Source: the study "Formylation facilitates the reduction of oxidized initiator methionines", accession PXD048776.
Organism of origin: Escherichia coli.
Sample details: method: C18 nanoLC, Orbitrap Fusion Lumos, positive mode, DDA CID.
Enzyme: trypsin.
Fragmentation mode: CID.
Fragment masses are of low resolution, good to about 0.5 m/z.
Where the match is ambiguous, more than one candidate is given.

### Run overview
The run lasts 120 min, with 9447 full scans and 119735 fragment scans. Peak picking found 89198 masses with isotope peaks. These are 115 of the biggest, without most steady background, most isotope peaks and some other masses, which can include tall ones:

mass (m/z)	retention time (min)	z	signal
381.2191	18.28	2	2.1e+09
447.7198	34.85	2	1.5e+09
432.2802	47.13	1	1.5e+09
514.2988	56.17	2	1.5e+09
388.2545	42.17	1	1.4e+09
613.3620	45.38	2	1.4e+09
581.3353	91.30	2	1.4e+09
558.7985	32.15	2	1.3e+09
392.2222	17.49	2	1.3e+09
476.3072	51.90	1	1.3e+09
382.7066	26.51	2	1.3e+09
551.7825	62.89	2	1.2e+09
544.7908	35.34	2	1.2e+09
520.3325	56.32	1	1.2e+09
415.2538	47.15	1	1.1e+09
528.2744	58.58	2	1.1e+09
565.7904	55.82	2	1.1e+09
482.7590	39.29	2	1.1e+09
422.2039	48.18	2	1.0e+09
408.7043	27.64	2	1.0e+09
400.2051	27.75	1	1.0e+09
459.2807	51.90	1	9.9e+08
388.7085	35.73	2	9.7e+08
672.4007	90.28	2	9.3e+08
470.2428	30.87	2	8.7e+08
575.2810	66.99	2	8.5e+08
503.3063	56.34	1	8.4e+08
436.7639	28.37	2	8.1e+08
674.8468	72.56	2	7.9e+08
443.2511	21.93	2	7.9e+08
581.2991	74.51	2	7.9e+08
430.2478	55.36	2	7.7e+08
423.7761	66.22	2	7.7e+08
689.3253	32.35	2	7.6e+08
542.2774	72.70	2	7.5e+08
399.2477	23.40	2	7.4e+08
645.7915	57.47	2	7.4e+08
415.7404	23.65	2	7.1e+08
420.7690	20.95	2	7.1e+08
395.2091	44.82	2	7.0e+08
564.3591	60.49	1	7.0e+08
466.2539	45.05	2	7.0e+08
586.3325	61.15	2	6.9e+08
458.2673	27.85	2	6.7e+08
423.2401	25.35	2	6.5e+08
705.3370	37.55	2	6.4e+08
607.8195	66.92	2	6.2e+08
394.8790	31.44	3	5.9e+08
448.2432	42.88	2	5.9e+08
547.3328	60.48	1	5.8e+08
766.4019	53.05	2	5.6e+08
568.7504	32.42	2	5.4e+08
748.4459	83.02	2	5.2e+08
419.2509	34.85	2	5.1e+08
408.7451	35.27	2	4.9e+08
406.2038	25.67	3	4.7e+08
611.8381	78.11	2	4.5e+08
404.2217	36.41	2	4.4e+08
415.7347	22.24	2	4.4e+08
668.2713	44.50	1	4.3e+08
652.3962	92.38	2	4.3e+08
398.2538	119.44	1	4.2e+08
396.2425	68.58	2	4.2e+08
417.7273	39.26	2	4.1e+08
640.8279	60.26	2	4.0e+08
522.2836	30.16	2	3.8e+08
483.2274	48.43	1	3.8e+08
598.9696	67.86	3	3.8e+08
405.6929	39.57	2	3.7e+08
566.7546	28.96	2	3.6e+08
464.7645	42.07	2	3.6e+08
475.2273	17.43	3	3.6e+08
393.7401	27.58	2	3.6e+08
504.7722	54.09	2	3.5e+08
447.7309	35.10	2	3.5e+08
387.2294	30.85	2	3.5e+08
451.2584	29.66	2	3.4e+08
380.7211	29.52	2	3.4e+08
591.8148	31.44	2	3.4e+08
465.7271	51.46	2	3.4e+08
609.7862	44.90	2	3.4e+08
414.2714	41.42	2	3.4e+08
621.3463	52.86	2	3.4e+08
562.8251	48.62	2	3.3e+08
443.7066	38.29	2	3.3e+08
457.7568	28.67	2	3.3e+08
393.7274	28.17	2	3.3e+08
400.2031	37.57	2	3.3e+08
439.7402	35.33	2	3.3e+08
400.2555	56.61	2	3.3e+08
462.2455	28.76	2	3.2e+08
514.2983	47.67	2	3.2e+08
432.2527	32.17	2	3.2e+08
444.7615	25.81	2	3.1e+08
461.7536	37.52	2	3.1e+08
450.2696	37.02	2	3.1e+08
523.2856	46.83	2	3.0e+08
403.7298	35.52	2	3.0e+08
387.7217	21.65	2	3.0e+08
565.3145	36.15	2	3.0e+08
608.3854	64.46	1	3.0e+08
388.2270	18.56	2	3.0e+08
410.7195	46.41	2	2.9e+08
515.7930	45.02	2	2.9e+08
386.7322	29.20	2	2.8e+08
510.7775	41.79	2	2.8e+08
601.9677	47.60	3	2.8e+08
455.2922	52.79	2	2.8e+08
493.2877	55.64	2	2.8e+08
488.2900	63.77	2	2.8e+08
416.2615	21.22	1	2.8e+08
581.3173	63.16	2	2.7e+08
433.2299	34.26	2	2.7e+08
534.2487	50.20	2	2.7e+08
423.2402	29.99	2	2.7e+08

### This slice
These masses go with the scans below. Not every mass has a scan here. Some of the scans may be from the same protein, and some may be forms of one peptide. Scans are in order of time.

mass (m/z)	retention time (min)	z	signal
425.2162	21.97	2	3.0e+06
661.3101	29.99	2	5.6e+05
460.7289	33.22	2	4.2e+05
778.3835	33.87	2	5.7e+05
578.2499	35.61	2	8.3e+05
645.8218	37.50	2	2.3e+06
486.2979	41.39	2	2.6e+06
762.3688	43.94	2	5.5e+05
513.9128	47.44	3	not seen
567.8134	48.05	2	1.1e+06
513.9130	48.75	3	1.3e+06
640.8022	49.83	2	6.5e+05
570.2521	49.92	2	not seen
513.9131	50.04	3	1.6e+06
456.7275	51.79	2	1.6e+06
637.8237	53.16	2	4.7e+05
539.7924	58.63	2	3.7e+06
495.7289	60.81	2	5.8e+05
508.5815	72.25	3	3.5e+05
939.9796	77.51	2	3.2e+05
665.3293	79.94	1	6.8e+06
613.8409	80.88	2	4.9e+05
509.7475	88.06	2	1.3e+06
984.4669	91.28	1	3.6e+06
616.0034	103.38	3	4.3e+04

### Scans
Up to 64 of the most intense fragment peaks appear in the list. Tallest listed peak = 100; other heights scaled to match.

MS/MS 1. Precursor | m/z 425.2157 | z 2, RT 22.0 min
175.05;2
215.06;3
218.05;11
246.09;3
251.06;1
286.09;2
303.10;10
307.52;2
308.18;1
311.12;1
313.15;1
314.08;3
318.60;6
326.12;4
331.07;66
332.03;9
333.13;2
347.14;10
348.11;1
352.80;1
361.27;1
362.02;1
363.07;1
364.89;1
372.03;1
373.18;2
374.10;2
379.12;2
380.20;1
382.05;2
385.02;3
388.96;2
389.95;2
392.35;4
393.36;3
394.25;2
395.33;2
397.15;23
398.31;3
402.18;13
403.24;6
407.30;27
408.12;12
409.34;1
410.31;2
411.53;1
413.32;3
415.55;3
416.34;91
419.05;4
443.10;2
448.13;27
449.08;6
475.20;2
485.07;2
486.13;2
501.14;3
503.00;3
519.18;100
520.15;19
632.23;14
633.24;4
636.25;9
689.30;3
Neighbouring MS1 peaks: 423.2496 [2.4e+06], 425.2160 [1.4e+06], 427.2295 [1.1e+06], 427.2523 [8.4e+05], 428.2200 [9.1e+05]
Potential peptides:
1) C[+57.0215]GIATTAR: high
Peak labels: 218.05 = b2+ | 246.09 = y2+ | 303.10 = a3+ | 331.07 = b3+ | 347.14 = y3+ | 402.18 = b4+ | 416.34 = parent-H2O++ | 448.13 = y4+ | 449.08 = y4+ M+1 | 485.07 = b5-H2O+ | 501.14 = y5-H2O+ | 519.18 = y5+ | 520.15 = y5+ M+1 | 632.23 = y6+ | 633.24 = y6+ M+1 | 689.30 = y7+

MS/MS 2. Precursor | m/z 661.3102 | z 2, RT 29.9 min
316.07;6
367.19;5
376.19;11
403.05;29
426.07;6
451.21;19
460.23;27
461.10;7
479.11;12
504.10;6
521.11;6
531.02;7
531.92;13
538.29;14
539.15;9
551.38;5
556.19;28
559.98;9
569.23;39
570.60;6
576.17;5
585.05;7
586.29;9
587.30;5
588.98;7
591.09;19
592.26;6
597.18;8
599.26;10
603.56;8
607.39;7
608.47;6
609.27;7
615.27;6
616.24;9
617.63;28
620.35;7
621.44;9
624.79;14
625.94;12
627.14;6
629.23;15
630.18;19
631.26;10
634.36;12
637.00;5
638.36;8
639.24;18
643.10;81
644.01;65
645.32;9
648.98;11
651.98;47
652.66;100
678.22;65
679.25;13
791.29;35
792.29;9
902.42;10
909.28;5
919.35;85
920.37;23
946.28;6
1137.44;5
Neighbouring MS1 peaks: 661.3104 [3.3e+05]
Potential peptides:
1) SPW[+31.9898]QLSSQSNR: fairly high
Peak labels: 376.19 = y3+ | 403.05 = b3+ | 460.23 = y8++ | 504.10 = y4+ | 531.02 = b4+ | 569.23 = y9++ | 591.09 = y5+ | 592.26 = y5+ M+1 | 616.24 = a5+ | 617.63 = y10++ | 652.66 = parent-H2O++ | 678.22 = y6+ | 679.25 = y6+ M+1 | 791.29 = y7+ | 792.29 = y7+ M+1 | 919.35 = y8+ | 920.37 = y8+ M+1 | 946.28 = b8+ | 1137.44 = y9+

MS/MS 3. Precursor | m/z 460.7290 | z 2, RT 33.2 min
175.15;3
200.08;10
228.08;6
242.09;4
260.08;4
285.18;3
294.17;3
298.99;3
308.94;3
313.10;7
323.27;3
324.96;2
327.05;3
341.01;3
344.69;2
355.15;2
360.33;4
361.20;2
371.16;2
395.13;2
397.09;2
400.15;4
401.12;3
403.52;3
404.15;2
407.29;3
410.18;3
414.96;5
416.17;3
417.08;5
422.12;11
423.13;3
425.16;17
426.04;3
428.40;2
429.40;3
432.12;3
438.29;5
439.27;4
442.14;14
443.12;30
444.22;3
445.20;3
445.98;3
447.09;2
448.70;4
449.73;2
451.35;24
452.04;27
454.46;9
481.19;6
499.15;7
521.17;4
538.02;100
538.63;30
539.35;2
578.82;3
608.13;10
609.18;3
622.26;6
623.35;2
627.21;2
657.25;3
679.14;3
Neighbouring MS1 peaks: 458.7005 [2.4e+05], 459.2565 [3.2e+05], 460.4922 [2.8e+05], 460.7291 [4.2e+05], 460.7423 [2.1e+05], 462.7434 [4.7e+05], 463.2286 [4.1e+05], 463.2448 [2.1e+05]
Potential peptides:
1) GALASVQQM[+15.9949]: medium
Peak labels: 242.09 = b3+ | 313.10 = b4+ | 400.15 = b5+ | 404.15 = y3-H2O+ | 422.12 = y3+ | 423.13 = y3+ M+1 | 481.19 = b6-H2O+ | 499.15 = b6+ | 521.17 = y4+ | 608.13 = y5+ | 627.21 = b7+

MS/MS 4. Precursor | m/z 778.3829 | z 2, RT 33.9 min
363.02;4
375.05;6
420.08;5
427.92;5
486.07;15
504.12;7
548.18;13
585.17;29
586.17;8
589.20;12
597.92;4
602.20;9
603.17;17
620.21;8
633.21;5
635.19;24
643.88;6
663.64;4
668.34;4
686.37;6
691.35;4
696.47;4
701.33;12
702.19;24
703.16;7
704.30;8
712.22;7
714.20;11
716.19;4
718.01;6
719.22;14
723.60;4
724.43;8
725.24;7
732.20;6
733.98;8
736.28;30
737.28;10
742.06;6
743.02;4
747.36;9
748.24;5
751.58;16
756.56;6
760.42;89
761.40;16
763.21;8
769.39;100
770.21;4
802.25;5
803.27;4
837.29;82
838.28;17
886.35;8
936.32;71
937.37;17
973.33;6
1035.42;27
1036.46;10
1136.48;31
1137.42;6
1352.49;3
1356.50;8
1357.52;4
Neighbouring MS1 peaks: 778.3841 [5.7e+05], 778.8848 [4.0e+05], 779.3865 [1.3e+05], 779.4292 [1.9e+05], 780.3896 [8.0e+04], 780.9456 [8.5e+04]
Potential peptides:
1) QAGYTVVTTSSEQGK: high
Peak labels: 420.08 = b4+ | 504.12 = b5-NH3+ | 548.18 = y5+ | 602.20 = b6-H2O+ | 603.17 = b6-NH3+ | 620.21 = b6+ | 635.19 = y6+ | 691.35 = a7+ | 701.33 = b7-H2O+ | 702.19 = b7-NH3+ | 703.16 = b7-NH3+ M+1 | 714.20 = y14++ | 719.22 = b7+ or y7-NH3+ | 736.28 = y7+ | 737.28 = y7+ M+1 | 769.39 = parent-H2O++ | 802.25 = b8-H2O+ | 837.29 = y8+ | 838.28 = y8+ M+1 | 936.32 = y9+ | 937.37 = y9+ M+1 | 1035.42 = y10+ | 1036.46 = y10+ M+1 | 1136.48 = y11+ | 1137.42 = y11+ M+1 | 1352.49 = b13+ | 1356.50 = y13+ | 1357.52 = y13+ M+1

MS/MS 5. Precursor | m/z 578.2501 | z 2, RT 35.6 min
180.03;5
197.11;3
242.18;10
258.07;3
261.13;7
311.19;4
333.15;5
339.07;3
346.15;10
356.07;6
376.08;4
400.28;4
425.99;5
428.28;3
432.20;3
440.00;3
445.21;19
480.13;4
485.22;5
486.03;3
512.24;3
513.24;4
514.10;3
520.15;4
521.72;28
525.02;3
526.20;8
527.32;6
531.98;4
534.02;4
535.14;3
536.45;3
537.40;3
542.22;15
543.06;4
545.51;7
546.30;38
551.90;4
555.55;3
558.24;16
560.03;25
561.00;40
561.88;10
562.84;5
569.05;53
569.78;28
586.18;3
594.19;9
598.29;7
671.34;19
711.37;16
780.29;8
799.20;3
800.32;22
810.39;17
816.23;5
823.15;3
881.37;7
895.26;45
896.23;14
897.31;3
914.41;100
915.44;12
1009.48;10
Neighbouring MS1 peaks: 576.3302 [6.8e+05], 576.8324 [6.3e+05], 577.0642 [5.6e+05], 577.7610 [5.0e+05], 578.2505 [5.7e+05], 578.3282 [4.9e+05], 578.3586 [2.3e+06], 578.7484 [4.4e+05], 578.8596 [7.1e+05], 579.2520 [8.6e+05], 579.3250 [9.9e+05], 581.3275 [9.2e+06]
Potential peptides:
1) LM[+15.9949]DWNM[+15.9949]SAR: high
Peak labels: 261.13 = b2+ | 333.15 = y3+ | 376.08 = b3+ | 480.13 = y4+ | 521.72 = y8++ | 569.05 = parent-H2O++ | 594.19 = y5+ | 780.29 = y6+ | 823.15 = b6+ | 895.26 = y7+ | 896.23 = y7+ M+1

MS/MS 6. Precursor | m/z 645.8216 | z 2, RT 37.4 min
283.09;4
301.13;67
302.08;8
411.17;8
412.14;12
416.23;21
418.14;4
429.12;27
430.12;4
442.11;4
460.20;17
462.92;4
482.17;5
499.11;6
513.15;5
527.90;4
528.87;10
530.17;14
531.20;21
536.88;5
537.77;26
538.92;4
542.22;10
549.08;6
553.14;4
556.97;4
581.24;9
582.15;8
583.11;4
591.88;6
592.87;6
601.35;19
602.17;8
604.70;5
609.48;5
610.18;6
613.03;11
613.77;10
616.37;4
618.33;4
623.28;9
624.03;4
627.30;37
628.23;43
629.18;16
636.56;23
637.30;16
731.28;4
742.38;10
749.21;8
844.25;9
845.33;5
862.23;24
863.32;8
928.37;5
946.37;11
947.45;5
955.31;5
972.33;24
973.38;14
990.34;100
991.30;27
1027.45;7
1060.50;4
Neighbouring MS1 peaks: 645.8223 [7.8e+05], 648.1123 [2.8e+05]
Potential peptides:
1) SEQGM[+15.9949]SLLQPGK: high
Peak labels: 283.09 = y3-H2O+ | 301.13 = y3+ | 411.17 = y4-H2O+ | 412.14 = y4-NH3+ | 429.12 = y4+ | 430.12 = y4+ M+1 | 528.87 = y10-H2O++ | 531.20 = b5-H2O+ | 537.77 = y10++ | 542.22 = y5+ | 549.08 = b5+ | 636.56 = parent-H2O++ | 731.28 = b7-H2O+ | 742.38 = y7+ | 749.21 = b7+ | 844.25 = b8-H2O+ | 862.23 = b8+ | 863.32 = b8+ M+1 | 928.37 = y9-H2O+ | 946.37 = y9+ | 947.45 = y9+ M+1 | 972.33 = b9-H2O+ | 973.38 = b9-H2O+ M+1 | 990.34 = b9+ | 991.30 = b9+ M+1

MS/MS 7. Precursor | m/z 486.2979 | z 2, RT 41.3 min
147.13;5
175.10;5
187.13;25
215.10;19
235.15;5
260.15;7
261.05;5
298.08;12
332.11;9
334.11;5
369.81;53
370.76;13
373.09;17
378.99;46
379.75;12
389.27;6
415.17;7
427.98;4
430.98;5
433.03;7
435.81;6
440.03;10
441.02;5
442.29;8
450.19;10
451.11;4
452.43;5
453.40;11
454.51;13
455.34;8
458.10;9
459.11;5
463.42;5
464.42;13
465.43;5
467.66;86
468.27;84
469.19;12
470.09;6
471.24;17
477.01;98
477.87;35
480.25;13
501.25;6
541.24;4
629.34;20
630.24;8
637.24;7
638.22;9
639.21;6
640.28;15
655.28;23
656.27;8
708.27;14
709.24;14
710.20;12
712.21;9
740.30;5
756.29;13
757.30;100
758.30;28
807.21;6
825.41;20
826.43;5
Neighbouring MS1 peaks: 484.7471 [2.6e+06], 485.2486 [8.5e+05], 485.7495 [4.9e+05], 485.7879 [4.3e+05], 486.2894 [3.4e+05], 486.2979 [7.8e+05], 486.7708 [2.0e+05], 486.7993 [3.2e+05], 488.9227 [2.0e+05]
Potential peptides:
1) TLQQQIIK: high
Peak labels: 147.13 = y1+ | 187.13 = a2+ | 215.10 = b2+ | 260.15 = y2+ | 373.09 = y3+ | 378.99 = y6++ | 435.81 = y7++ | 471.24 = b4+ | 477.01 = parent-H2O++ | 501.25 = y4+ | 629.34 = y5+ | 630.24 = y5+ M+1 | 712.21 = b6+ | 740.30 = y6-NH3+ | 757.30 = y6+ | 758.30 = y6+ M+1 | 825.41 = b7+ | 826.43 = b7+ M+1

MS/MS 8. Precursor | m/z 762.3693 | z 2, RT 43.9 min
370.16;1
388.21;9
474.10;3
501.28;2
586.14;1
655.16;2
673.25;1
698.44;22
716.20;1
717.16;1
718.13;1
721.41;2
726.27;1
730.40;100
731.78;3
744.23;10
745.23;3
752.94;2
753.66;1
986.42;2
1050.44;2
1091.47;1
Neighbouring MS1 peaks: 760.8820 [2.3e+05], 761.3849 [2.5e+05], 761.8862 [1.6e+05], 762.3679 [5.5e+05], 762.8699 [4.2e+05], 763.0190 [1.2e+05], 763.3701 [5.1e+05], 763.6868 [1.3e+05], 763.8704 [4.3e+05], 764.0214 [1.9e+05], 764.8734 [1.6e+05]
Potential peptides:
1) SRDDLQAVM[+15.9949]AM[+15.9949]VR: low
Peak labels: 474.10 = b4+ | 698.44 = b6-NH3+ | 721.41 = y6-NH3+ | 1050.44 = y9+

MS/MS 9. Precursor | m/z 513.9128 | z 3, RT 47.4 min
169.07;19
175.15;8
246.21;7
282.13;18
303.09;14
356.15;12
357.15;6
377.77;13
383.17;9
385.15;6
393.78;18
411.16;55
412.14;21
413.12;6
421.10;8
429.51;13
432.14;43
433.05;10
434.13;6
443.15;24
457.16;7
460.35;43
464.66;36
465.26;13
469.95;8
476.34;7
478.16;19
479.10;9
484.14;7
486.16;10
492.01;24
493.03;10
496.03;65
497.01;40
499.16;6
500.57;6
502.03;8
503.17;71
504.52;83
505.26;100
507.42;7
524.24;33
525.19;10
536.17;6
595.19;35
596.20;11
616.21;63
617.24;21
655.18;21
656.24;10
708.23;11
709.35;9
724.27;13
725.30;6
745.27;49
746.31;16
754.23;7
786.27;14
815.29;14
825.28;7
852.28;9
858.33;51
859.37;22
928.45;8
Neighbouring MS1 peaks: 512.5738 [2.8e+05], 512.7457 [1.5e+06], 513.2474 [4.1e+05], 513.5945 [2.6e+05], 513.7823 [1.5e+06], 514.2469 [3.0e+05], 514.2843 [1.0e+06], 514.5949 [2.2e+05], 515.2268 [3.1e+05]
Potential peptides:
1) SRDDLQAVM[+31.9898]AM[+15.9949]VR: low
Peak labels: 175.15 = y1+ | 377.77 = y6++ | 393.78 = b7++ | 421.10 = y3+ | 443.15 = b8++ | 457.16 = b4-NH3+ | 492.01 = y4+ | 493.03 = y4+ M+1 | 655.18 = y5+ | 656.24 = y5+ M+1 | 754.23 = y6+ | 786.27 = b7+ | 825.28 = y7+

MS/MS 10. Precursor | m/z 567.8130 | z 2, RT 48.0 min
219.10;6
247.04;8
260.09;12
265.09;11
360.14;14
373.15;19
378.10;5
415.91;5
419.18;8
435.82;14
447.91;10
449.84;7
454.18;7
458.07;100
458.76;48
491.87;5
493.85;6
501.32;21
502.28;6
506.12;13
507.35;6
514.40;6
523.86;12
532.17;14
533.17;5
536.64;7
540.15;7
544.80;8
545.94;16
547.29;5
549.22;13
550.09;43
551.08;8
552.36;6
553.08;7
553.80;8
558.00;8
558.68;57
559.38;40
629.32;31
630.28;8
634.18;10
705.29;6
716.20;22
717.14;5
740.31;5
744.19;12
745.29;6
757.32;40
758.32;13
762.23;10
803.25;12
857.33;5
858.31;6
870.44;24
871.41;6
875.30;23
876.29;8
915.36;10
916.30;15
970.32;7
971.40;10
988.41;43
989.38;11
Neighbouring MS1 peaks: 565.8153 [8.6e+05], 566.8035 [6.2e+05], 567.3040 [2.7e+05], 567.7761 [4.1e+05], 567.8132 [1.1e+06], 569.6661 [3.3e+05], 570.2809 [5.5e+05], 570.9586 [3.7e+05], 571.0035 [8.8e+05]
Compared with scan 7, the neutral mass is about 163.03 Da heavier. Shared peaks include that scan's y2+, y3+, y4+, y5+, y6+ and y7++. Shifted by that mass: scan 7's b2+ to 378.10 (b3+ here), b4+ to 634.18 (b5+ here), b6+ to 875.30 (b7+ here), b7+ to 988.41 (b8+ here).
Potential peptides:
1) M[+31.9898]TLQQQIIK: fairly high
Peak labels: 247.04 = b2-H2O+ | 260.09 = y2+ | 265.09 = b2+ | 360.14 = b3-H2O+ | 373.15 = y3+ | 378.10 = b3+ | 435.82 = y7++ | 501.32 = y4+ | 502.28 = y4+ M+1 | 506.12 = b4+ | 558.68 = parent-H2O++ | 629.32 = y5+ | 630.28 = y5+ M+1 | 634.18 = b5+ | 740.31 = y6-NH3+ | 744.19 = b6-H2O+ | 757.32 = y6+ | 758.32 = y6+ M+1 | 762.23 = b6+ | 857.33 = b7-H2O+ | 858.31 = b7-NH3+ | 870.44 = y7+ | 871.41 = y7+ M+1 | 875.30 = b7+ | 876.29 = b7+ M+1 | 970.32 = b8-H2O+ | 971.40 = y8+ or b8-NH3+ | 988.41 = b8+ | 989.38 = b8+ M+1

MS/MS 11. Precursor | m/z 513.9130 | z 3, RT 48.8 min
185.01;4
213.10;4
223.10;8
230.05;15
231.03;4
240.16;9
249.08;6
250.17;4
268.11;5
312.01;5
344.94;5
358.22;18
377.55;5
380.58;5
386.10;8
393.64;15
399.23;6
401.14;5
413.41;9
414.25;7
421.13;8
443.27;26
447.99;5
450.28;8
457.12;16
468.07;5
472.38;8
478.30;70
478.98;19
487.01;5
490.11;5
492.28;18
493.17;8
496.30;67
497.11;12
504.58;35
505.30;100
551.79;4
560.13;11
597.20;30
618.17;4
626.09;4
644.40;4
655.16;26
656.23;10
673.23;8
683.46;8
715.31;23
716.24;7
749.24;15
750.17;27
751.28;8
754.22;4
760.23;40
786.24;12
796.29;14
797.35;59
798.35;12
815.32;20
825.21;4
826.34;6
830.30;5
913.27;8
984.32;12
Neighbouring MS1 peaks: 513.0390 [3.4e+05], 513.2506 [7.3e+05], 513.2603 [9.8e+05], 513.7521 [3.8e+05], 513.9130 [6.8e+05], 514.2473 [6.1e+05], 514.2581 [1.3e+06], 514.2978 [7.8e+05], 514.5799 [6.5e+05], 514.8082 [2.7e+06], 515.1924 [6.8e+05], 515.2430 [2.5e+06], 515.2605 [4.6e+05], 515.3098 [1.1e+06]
Potential peptides:
1) SRDDLQAVM[+31.9898]AM[+15.9949]VR: fairly high
Peak labels: 358.22 = b6++ | 377.55 = y6++ | 393.64 = b7++ | 413.41 = y7++ | 421.13 = y3+ | 443.27 = b8++ | 457.12 = b4-NH3+ | 492.28 = y4+ | 493.17 = y4+ M+1 | 560.13 = b10++ | 655.16 = y5+ | 656.23 = y5+ M+1 | 683.46 = b12++ | 715.31 = b6+ | 716.24 = b6+ M+1 | 754.22 = y6+ | 786.24 = b7+ | 825.21 = y7+

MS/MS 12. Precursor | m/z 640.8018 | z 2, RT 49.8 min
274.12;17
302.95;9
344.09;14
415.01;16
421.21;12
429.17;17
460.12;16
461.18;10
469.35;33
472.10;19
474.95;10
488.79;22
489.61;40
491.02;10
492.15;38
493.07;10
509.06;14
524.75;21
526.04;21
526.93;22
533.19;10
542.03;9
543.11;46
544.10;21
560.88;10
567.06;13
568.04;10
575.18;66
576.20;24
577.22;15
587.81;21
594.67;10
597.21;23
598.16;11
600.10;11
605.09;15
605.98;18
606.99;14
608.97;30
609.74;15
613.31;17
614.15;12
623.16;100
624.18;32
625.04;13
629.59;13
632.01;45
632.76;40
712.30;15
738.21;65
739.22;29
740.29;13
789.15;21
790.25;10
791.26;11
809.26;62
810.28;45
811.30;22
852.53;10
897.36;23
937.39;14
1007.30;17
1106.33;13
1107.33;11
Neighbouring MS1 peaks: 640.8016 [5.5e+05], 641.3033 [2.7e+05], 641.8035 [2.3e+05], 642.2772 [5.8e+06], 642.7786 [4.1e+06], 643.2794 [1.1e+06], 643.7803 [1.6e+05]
Potential peptides:
1) DDLQAVM[+15.9949]AM[+15.9949]VR: high
Peak labels: 274.12 = y2+ | 344.09 = b3+ | 421.21 = y3+ | 469.35 = y8++ | 472.10 = b4+ | 492.15 = y4+ | 493.07 = y4+ M+1 | 543.11 = b5+ | 544.10 = b5+ M+1 | 632.01 = parent-H2O++ | 632.76 = parent-NH3++ | 738.21 = y6+ | 739.22 = y6+ M+1 | 789.15 = b7+ | 790.25 = b7+ M+1 | 809.26 = y7+ | 937.39 = y8+ | 1007.30 = b9+ | 1106.33 = b10+ | 1107.33 = b10+ M+1

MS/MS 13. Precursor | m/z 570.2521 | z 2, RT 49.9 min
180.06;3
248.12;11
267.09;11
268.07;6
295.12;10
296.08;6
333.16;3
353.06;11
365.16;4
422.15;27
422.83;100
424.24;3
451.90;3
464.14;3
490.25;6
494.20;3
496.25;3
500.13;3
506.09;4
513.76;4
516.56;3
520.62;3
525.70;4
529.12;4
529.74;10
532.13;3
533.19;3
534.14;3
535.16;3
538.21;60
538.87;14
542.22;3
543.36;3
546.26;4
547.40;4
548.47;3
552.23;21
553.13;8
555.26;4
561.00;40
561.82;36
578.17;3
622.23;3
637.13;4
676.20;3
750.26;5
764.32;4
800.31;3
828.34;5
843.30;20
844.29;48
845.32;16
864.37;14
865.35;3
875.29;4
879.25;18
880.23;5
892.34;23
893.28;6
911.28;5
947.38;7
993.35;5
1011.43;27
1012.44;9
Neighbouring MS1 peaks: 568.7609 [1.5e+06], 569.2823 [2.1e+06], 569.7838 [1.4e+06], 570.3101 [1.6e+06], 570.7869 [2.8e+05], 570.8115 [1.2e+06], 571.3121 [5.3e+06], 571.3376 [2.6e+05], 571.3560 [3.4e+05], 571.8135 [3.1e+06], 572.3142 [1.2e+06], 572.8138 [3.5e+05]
Against scan 5, this peptide measures about 16.00 Da lighter. Recurring here: that scan's y3+. Shifted by that mass: that scan's y4+ to 464.14, y5+ to 578.17, y6+ to 764.32, y7+ to 879.25.
Potential peptides:
1) LM[+15.9949]DWNMSAR: fairly high
Peak labels: 333.16 = y3+ | 464.14 = y4+ | 561.00 = parent-H2O++ | 578.17 = y5+ | 676.20 = b5+ | 764.32 = y6+ | 879.25 = y7+ | 880.23 = y7+ M+1 | 947.38 = b8-H2O+

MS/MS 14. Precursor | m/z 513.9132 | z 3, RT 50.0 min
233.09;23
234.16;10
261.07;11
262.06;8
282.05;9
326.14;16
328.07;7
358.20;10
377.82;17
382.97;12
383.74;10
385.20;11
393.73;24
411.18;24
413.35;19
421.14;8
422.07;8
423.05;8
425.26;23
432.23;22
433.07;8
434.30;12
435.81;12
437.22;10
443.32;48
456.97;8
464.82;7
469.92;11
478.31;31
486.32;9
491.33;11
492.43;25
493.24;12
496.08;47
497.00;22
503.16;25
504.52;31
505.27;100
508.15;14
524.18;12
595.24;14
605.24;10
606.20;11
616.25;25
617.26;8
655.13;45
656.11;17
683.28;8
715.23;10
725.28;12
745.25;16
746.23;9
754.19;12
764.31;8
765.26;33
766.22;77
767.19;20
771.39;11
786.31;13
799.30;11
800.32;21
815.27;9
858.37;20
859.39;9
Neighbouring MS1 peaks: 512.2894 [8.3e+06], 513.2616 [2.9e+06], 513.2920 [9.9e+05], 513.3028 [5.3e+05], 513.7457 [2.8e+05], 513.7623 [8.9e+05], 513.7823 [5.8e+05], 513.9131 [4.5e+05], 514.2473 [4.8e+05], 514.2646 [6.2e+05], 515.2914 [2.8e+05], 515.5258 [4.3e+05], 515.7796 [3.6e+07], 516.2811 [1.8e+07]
The same precursor as scan 11. A modification may sit on another residue here, which would move the fragments between the two sites. Recurring here: scan 11's b6++, b7+, b7++, b8++, b12++, y5+, y6++ and y7++.
Potential peptides:
1) SRDDLQAVM[+15.9949]AM[+31.9898]VR: fairly high
Peak labels: 328.07 = y5++ | 358.20 = b6++ | 377.82 = y6++ | 393.73 = b7++ | 413.35 = y7++ | 437.22 = y3+ | 443.32 = b8++ | 655.13 = y5+ | 656.11 = y5+ M+1 | 683.28 = b12++ | 715.23 = b6+ | 786.31 = b7+

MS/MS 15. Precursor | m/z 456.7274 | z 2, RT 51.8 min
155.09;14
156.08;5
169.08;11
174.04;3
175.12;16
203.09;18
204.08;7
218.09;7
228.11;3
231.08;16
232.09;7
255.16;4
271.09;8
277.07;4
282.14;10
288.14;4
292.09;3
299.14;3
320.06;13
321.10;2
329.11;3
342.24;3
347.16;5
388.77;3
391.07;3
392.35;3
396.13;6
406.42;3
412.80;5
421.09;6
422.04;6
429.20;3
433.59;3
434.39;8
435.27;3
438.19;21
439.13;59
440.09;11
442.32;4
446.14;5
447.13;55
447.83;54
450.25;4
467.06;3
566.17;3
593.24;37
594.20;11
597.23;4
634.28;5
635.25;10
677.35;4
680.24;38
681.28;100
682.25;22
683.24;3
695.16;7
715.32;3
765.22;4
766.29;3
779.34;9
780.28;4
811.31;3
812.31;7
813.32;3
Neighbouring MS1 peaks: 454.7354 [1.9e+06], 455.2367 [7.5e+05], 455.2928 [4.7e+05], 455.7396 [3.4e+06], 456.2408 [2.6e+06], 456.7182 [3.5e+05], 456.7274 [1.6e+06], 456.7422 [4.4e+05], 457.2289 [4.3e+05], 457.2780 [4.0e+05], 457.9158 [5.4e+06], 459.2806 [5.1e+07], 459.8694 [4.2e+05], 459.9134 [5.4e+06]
Potential peptides:
1) TW[+31.9898]FVEAK: fairly high
Peak labels: 218.09 = y2+ | 292.09 = a2+ | 320.06 = b2+ | 329.11 = y3-H2O+ | 347.16 = y3+ | 429.20 = y4-NH3+ | 439.13 = a3+ | 446.14 = y4+ | 447.83 = parent-H2O++ | 467.06 = b3+ | 566.17 = b4+ | 593.24 = y5+ | 594.20 = y5+ M+1 | 677.35 = b5-H2O+ | 695.16 = b5+ | 811.31 = y6+

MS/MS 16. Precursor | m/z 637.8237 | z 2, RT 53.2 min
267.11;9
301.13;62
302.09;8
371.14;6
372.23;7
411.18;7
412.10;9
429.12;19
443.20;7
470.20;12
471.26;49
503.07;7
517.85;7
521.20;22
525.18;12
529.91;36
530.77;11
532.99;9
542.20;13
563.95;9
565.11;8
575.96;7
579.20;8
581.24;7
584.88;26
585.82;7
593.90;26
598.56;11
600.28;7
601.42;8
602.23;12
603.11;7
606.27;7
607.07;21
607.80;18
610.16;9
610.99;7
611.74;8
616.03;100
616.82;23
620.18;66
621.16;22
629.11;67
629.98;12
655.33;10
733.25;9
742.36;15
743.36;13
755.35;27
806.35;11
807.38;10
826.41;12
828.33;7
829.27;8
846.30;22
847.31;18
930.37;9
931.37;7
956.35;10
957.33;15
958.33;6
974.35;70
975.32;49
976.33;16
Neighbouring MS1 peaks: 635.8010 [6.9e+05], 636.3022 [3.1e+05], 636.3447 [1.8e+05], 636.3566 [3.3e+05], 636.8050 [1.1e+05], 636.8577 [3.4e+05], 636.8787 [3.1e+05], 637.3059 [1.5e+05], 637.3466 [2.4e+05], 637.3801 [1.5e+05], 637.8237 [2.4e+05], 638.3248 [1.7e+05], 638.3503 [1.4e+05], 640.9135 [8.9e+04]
Compared with scan 6, this peptide measures about 16.00 Da lighter. Recurring here: scan 6's y3+, y4+, y5+ and y7+. Shifted by that mass: that scan's b5+ to 532.99, b7+ to 733.25, b8+ to 846.30, b9+ to 974.35, y9+ to 930.37.
Potential peptides:
1) SEQGMSLLQPGK: high
Peak labels: 301.13 = y3+ | 411.18 = y4-H2O+ | 412.10 = y4-NH3+ | 429.12 = y4+ | 525.18 = y5-NH3+ | 529.91 = y10++ | 532.99 = b5+ | 542.20 = y5+ | 602.23 = b6-H2O+ | 620.18 = b6+ | 621.16 = b6+ M+1 | 629.11 = parent-H2O++ | 655.33 = y6+ | 733.25 = b7+ | 742.36 = y7+ | 828.33 = b8-H2O+ | 829.27 = b8-NH3+ | 846.30 = b8+ | 930.37 = y9+ | 956.35 = b9-H2O+ | 957.33 = b9-NH3+ | 958.33 = b9-NH3+ M+1 | 974.35 = b9+ | 975.32 = b9+ M+1

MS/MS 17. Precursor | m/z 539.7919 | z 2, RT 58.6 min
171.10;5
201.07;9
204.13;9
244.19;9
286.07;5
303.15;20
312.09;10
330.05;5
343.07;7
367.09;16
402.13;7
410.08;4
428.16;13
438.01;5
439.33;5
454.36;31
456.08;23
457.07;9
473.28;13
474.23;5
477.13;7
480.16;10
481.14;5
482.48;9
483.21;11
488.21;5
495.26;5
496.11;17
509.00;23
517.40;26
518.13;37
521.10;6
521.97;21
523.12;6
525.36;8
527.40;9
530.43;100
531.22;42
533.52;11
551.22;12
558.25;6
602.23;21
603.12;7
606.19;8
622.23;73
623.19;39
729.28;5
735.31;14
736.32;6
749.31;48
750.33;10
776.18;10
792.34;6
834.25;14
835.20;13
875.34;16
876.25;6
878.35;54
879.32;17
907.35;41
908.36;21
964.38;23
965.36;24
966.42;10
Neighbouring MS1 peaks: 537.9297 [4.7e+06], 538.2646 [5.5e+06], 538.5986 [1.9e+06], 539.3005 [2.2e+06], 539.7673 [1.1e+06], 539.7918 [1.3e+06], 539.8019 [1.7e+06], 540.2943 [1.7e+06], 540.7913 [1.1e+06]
Potential peptides:
1) LSEFEAVVGK: high
Peak labels: 201.07 = b2+ | 204.13 = y2+ | 286.07 = y3-NH3+ | 303.15 = y3+ | 312.09 = b3-H2O+ | 330.05 = b3+ | 402.13 = y4+ | 473.28 = y5+ | 474.23 = y5+ M+1 | 477.13 = b4+ | 483.21 = y9++ | 530.43 = parent-H2O++ | 602.23 = y6+ | 603.12 = y6+ M+1 | 606.19 = b5+ | 749.31 = y7+ | 750.33 = y7+ M+1 | 776.18 = b7+ | 875.34 = b8+ | 876.25 = b8+ M+1 | 878.35 = y8+ | 879.32 = y8+ M+1 | 965.36 = y9+ | 966.42 = y9+ M+1

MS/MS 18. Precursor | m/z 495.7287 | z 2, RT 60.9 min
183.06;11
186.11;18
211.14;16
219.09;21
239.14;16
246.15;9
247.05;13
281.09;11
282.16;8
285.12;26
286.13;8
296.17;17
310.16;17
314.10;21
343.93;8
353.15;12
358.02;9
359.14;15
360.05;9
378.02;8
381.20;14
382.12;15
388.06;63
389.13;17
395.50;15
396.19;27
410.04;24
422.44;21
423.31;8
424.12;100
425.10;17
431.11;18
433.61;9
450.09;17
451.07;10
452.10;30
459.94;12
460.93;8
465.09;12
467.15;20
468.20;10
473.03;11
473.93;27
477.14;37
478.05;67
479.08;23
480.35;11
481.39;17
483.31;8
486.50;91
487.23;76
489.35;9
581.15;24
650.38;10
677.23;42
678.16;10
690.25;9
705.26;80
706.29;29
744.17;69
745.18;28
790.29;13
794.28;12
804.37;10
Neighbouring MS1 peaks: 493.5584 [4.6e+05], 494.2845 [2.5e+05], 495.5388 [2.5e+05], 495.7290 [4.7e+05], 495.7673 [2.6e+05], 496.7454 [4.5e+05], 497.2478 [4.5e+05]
Potential peptides:
1) FVM[+31.9898]GYWR: fairly high
Peak labels: 219.09 = a2+ | 247.05 = b2+ | 382.12 = a3+ | 410.04 = b3+ | 467.15 = b4+ | 486.50 = parent-H2O++ | 581.15 = y4+ | 744.17 = y5+ | 745.18 = y5+ M+1

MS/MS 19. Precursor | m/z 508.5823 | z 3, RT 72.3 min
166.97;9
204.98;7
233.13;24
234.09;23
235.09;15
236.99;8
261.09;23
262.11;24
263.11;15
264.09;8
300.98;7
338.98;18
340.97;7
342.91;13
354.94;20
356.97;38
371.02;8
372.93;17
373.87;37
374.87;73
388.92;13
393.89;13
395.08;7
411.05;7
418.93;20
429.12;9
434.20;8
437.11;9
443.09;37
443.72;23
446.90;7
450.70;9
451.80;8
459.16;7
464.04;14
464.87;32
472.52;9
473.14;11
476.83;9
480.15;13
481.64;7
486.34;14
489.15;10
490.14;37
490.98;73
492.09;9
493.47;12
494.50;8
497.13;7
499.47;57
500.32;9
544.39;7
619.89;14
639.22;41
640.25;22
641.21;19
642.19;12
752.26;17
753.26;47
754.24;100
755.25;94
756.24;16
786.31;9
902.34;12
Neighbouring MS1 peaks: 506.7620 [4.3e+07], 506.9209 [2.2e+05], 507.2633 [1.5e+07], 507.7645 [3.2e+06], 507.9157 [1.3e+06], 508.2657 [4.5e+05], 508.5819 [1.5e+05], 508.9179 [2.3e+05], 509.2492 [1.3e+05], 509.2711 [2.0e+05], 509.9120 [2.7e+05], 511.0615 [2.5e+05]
Potential peptides: unidentified

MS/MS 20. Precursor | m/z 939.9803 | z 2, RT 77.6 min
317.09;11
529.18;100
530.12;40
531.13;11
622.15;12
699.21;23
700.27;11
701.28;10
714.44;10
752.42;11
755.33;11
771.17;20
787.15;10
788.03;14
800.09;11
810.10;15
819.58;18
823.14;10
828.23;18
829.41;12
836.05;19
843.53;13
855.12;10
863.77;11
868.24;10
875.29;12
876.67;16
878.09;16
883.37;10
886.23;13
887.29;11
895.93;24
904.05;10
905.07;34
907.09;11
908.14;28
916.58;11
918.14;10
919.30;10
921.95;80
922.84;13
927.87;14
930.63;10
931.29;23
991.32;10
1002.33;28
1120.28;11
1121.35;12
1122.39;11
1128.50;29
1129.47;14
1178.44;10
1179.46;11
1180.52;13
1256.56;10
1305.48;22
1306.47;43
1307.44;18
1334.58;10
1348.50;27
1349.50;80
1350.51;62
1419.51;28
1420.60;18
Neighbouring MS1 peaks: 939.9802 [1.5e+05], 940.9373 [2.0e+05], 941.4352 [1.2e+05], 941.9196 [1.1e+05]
Potential peptides:
1) M[+15.9949]VLVLGQEYEGLPDAAR picked at isotope +2: medium
Peak labels: 317.09 = y3+ | 529.18 = y5+ | 530.12 = y5+ M+1 | 699.21 = y7+ | 700.27 = y7+ M+1 | 828.23 = y8+ | 829.41 = y8+ M+1 | 868.24 = b8-H2O+ | 886.23 = b8+ | 991.32 = y9+ | 1120.28 = y10+ | 1178.44 = b10+ | 1305.48 = y12+ | 1348.50 = b12+

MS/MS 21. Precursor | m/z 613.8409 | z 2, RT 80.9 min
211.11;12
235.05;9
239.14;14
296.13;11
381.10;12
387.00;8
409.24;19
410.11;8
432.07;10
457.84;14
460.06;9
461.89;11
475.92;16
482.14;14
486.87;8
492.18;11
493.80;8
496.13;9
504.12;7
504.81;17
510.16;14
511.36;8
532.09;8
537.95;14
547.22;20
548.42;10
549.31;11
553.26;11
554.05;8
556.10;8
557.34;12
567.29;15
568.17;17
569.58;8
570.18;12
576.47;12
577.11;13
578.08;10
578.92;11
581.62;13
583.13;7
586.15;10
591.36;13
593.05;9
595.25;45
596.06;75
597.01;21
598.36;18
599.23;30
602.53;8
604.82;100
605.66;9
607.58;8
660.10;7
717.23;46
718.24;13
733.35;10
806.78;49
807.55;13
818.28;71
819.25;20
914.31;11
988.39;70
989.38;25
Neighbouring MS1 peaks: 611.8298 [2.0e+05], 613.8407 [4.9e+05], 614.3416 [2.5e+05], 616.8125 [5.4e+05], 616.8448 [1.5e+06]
Potential peptides:
1) [+26.0157]-LVGLTGIDDAAR: medium
Peak labels: 211.11 = a2+ | 239.14 = b2+ | 296.13 = b3+ | 409.24 = b4+ | 432.07 = y4+ | 492.18 = b5-H2O+ | 510.16 = b5+ | 547.22 = y5+ | 549.31 = b6-H2O+ | 567.29 = b6+ | 604.82 = parent-H2O++ | 717.23 = y7+ | 718.24 = y7+ M+1 | 818.28 = y8+ | 819.25 = y8+ M+1 | 988.39 = y10+ | 989.38 = y10+ M+1

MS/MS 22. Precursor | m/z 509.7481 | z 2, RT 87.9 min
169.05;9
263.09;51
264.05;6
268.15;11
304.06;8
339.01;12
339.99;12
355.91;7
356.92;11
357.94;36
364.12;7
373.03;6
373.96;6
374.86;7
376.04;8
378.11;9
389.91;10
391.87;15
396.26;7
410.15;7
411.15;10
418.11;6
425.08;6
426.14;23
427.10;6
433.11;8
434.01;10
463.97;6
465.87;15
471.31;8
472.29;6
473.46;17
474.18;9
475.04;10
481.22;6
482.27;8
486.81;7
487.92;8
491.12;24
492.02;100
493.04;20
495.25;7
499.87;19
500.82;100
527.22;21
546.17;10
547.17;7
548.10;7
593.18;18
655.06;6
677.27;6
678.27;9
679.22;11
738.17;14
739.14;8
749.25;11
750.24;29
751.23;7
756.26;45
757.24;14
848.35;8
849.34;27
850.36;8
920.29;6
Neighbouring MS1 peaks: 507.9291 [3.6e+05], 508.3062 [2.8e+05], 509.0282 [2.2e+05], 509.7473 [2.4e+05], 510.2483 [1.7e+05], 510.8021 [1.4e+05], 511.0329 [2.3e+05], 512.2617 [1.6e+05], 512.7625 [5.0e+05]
Potential peptides:
1) SYLQTYPF: fairly high
Peak labels: 263.09 = y2+ | 364.12 = b3+ | 426.14 = y3+ | 427.10 = y3+ M+1 | 474.18 = b4-H2O+ | 492.02 = b4+ | 493.04 = b4+ M+1 | 500.82 = parent-H2O++ | 527.22 = y4+ | 593.18 = b5+ | 756.26 = b6+ | 757.24 = b6+ M+1

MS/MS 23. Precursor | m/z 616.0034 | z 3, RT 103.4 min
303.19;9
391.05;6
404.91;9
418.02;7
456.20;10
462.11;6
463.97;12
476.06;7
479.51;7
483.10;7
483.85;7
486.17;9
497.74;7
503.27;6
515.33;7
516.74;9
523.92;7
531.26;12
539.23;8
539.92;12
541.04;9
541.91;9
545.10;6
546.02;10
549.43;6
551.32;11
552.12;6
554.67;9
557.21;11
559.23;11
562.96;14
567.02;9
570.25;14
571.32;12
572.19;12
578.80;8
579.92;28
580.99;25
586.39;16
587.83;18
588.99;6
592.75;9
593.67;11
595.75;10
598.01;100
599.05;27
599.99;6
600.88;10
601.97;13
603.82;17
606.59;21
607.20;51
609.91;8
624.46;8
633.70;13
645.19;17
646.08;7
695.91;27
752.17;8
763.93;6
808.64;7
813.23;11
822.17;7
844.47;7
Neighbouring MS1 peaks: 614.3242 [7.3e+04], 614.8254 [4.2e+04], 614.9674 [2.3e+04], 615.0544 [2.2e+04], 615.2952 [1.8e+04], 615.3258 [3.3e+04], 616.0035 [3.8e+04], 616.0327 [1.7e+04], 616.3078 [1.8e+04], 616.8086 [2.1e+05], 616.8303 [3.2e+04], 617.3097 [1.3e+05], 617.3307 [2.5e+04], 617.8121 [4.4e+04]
Potential peptides:
1) GATLLTPNLSEFEAVVGK: fairly high
Peak labels: 303.19 = y3+ | 456.20 = b5+ | 539.92 = y10++ | 549.43 = b11++ | 557.21 = b6+ | 695.91 = y13++ | 822.17 = b16++

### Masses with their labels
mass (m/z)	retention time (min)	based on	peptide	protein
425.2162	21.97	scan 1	C[+57.0215]GIATTAR	ydhF
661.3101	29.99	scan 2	SPW[+31.9898]QLSSQSNR	pxpC
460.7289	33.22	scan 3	GALASVQQM[+15.9949] (uncertain)	hldE, if the peptide is right
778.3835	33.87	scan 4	QAGYTVVTTSSEQGK	yfiF
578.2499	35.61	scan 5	LM[+15.9949]DWNM[+15.9949]SAR	ydhF
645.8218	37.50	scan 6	SEQGM[+15.9949]SLLQPGK	hldE
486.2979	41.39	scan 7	TLQQQIIK	nadE
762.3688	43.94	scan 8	SRDDLQAVM[+15.9949]AM[+15.9949]VR (uncertain)	yajQ, if the peptide is right
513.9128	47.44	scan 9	SRDDLQAVM[+31.9898]AM[+15.9949]VR (only a guess)	yajQ, if the peptide is right
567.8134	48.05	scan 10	M[+31.9898]TLQQQIIK	nadE
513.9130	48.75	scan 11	SRDDLQAVM[+31.9898]AM[+15.9949]VR	yajQ
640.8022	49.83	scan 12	DDLQAVM[+15.9949]AM[+15.9949]VR	yajQ
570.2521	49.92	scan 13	LM[+15.9949]DWNMSAR	ydhF
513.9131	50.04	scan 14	SRDDLQAVM[+15.9949]AM[+31.9898]VR	yajQ
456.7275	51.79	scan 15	TW[+31.9898]FVEAK	yajQ
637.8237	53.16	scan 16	SEQGMSLLQPGK	hldE
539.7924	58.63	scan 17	LSEFEAVVGK	hldE
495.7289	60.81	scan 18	FVM[+31.9898]GYWR	ydhF
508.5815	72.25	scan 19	not assigned	-
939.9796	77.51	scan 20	M[+15.9949]VLVLGQEYEGLPDAAR picked at isotope +2 (uncertain)	yfiF, if the peptide is right
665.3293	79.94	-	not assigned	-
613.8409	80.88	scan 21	[+26.0157]-LVGLTGIDDAAR (uncertain)	hldE, if the peptide is right
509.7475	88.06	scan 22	SYLQTYPF	nadE
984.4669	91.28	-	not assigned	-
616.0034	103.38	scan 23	GATLLTPNLSEFEAVVGK	hldE

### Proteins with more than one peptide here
- Scans 1, 5, 13 and 18: 3 peptides of Oxidoreductase YdhF (ydhF, P76187). These scans cover residues 17-32 and 84-91 of its 298 residues.
- Scans 6, 16, 17 and 23: 3 peptides of Bifunctional protein HldE (hldE, P76658). These scans cover residues 188-205 and 233-244 of its 477 residues. Scans 3 and 21 may belong here too.
- Scans 7, 10 and 22: 3 peptides of NH(3)-dependent NAD(+) synthetase (nadE, P18843). These scans cover residues 1-9 and 32-39 of its 275 residues.
- Scans 11, 12, 14 and 15: 3 peptides of Nucleotide-binding protein YajQ (yajQ, P0A8E9). These scans cover residues 91-97 and 136-148 of its 163 residues. Scans 8 and 9 may belong here too.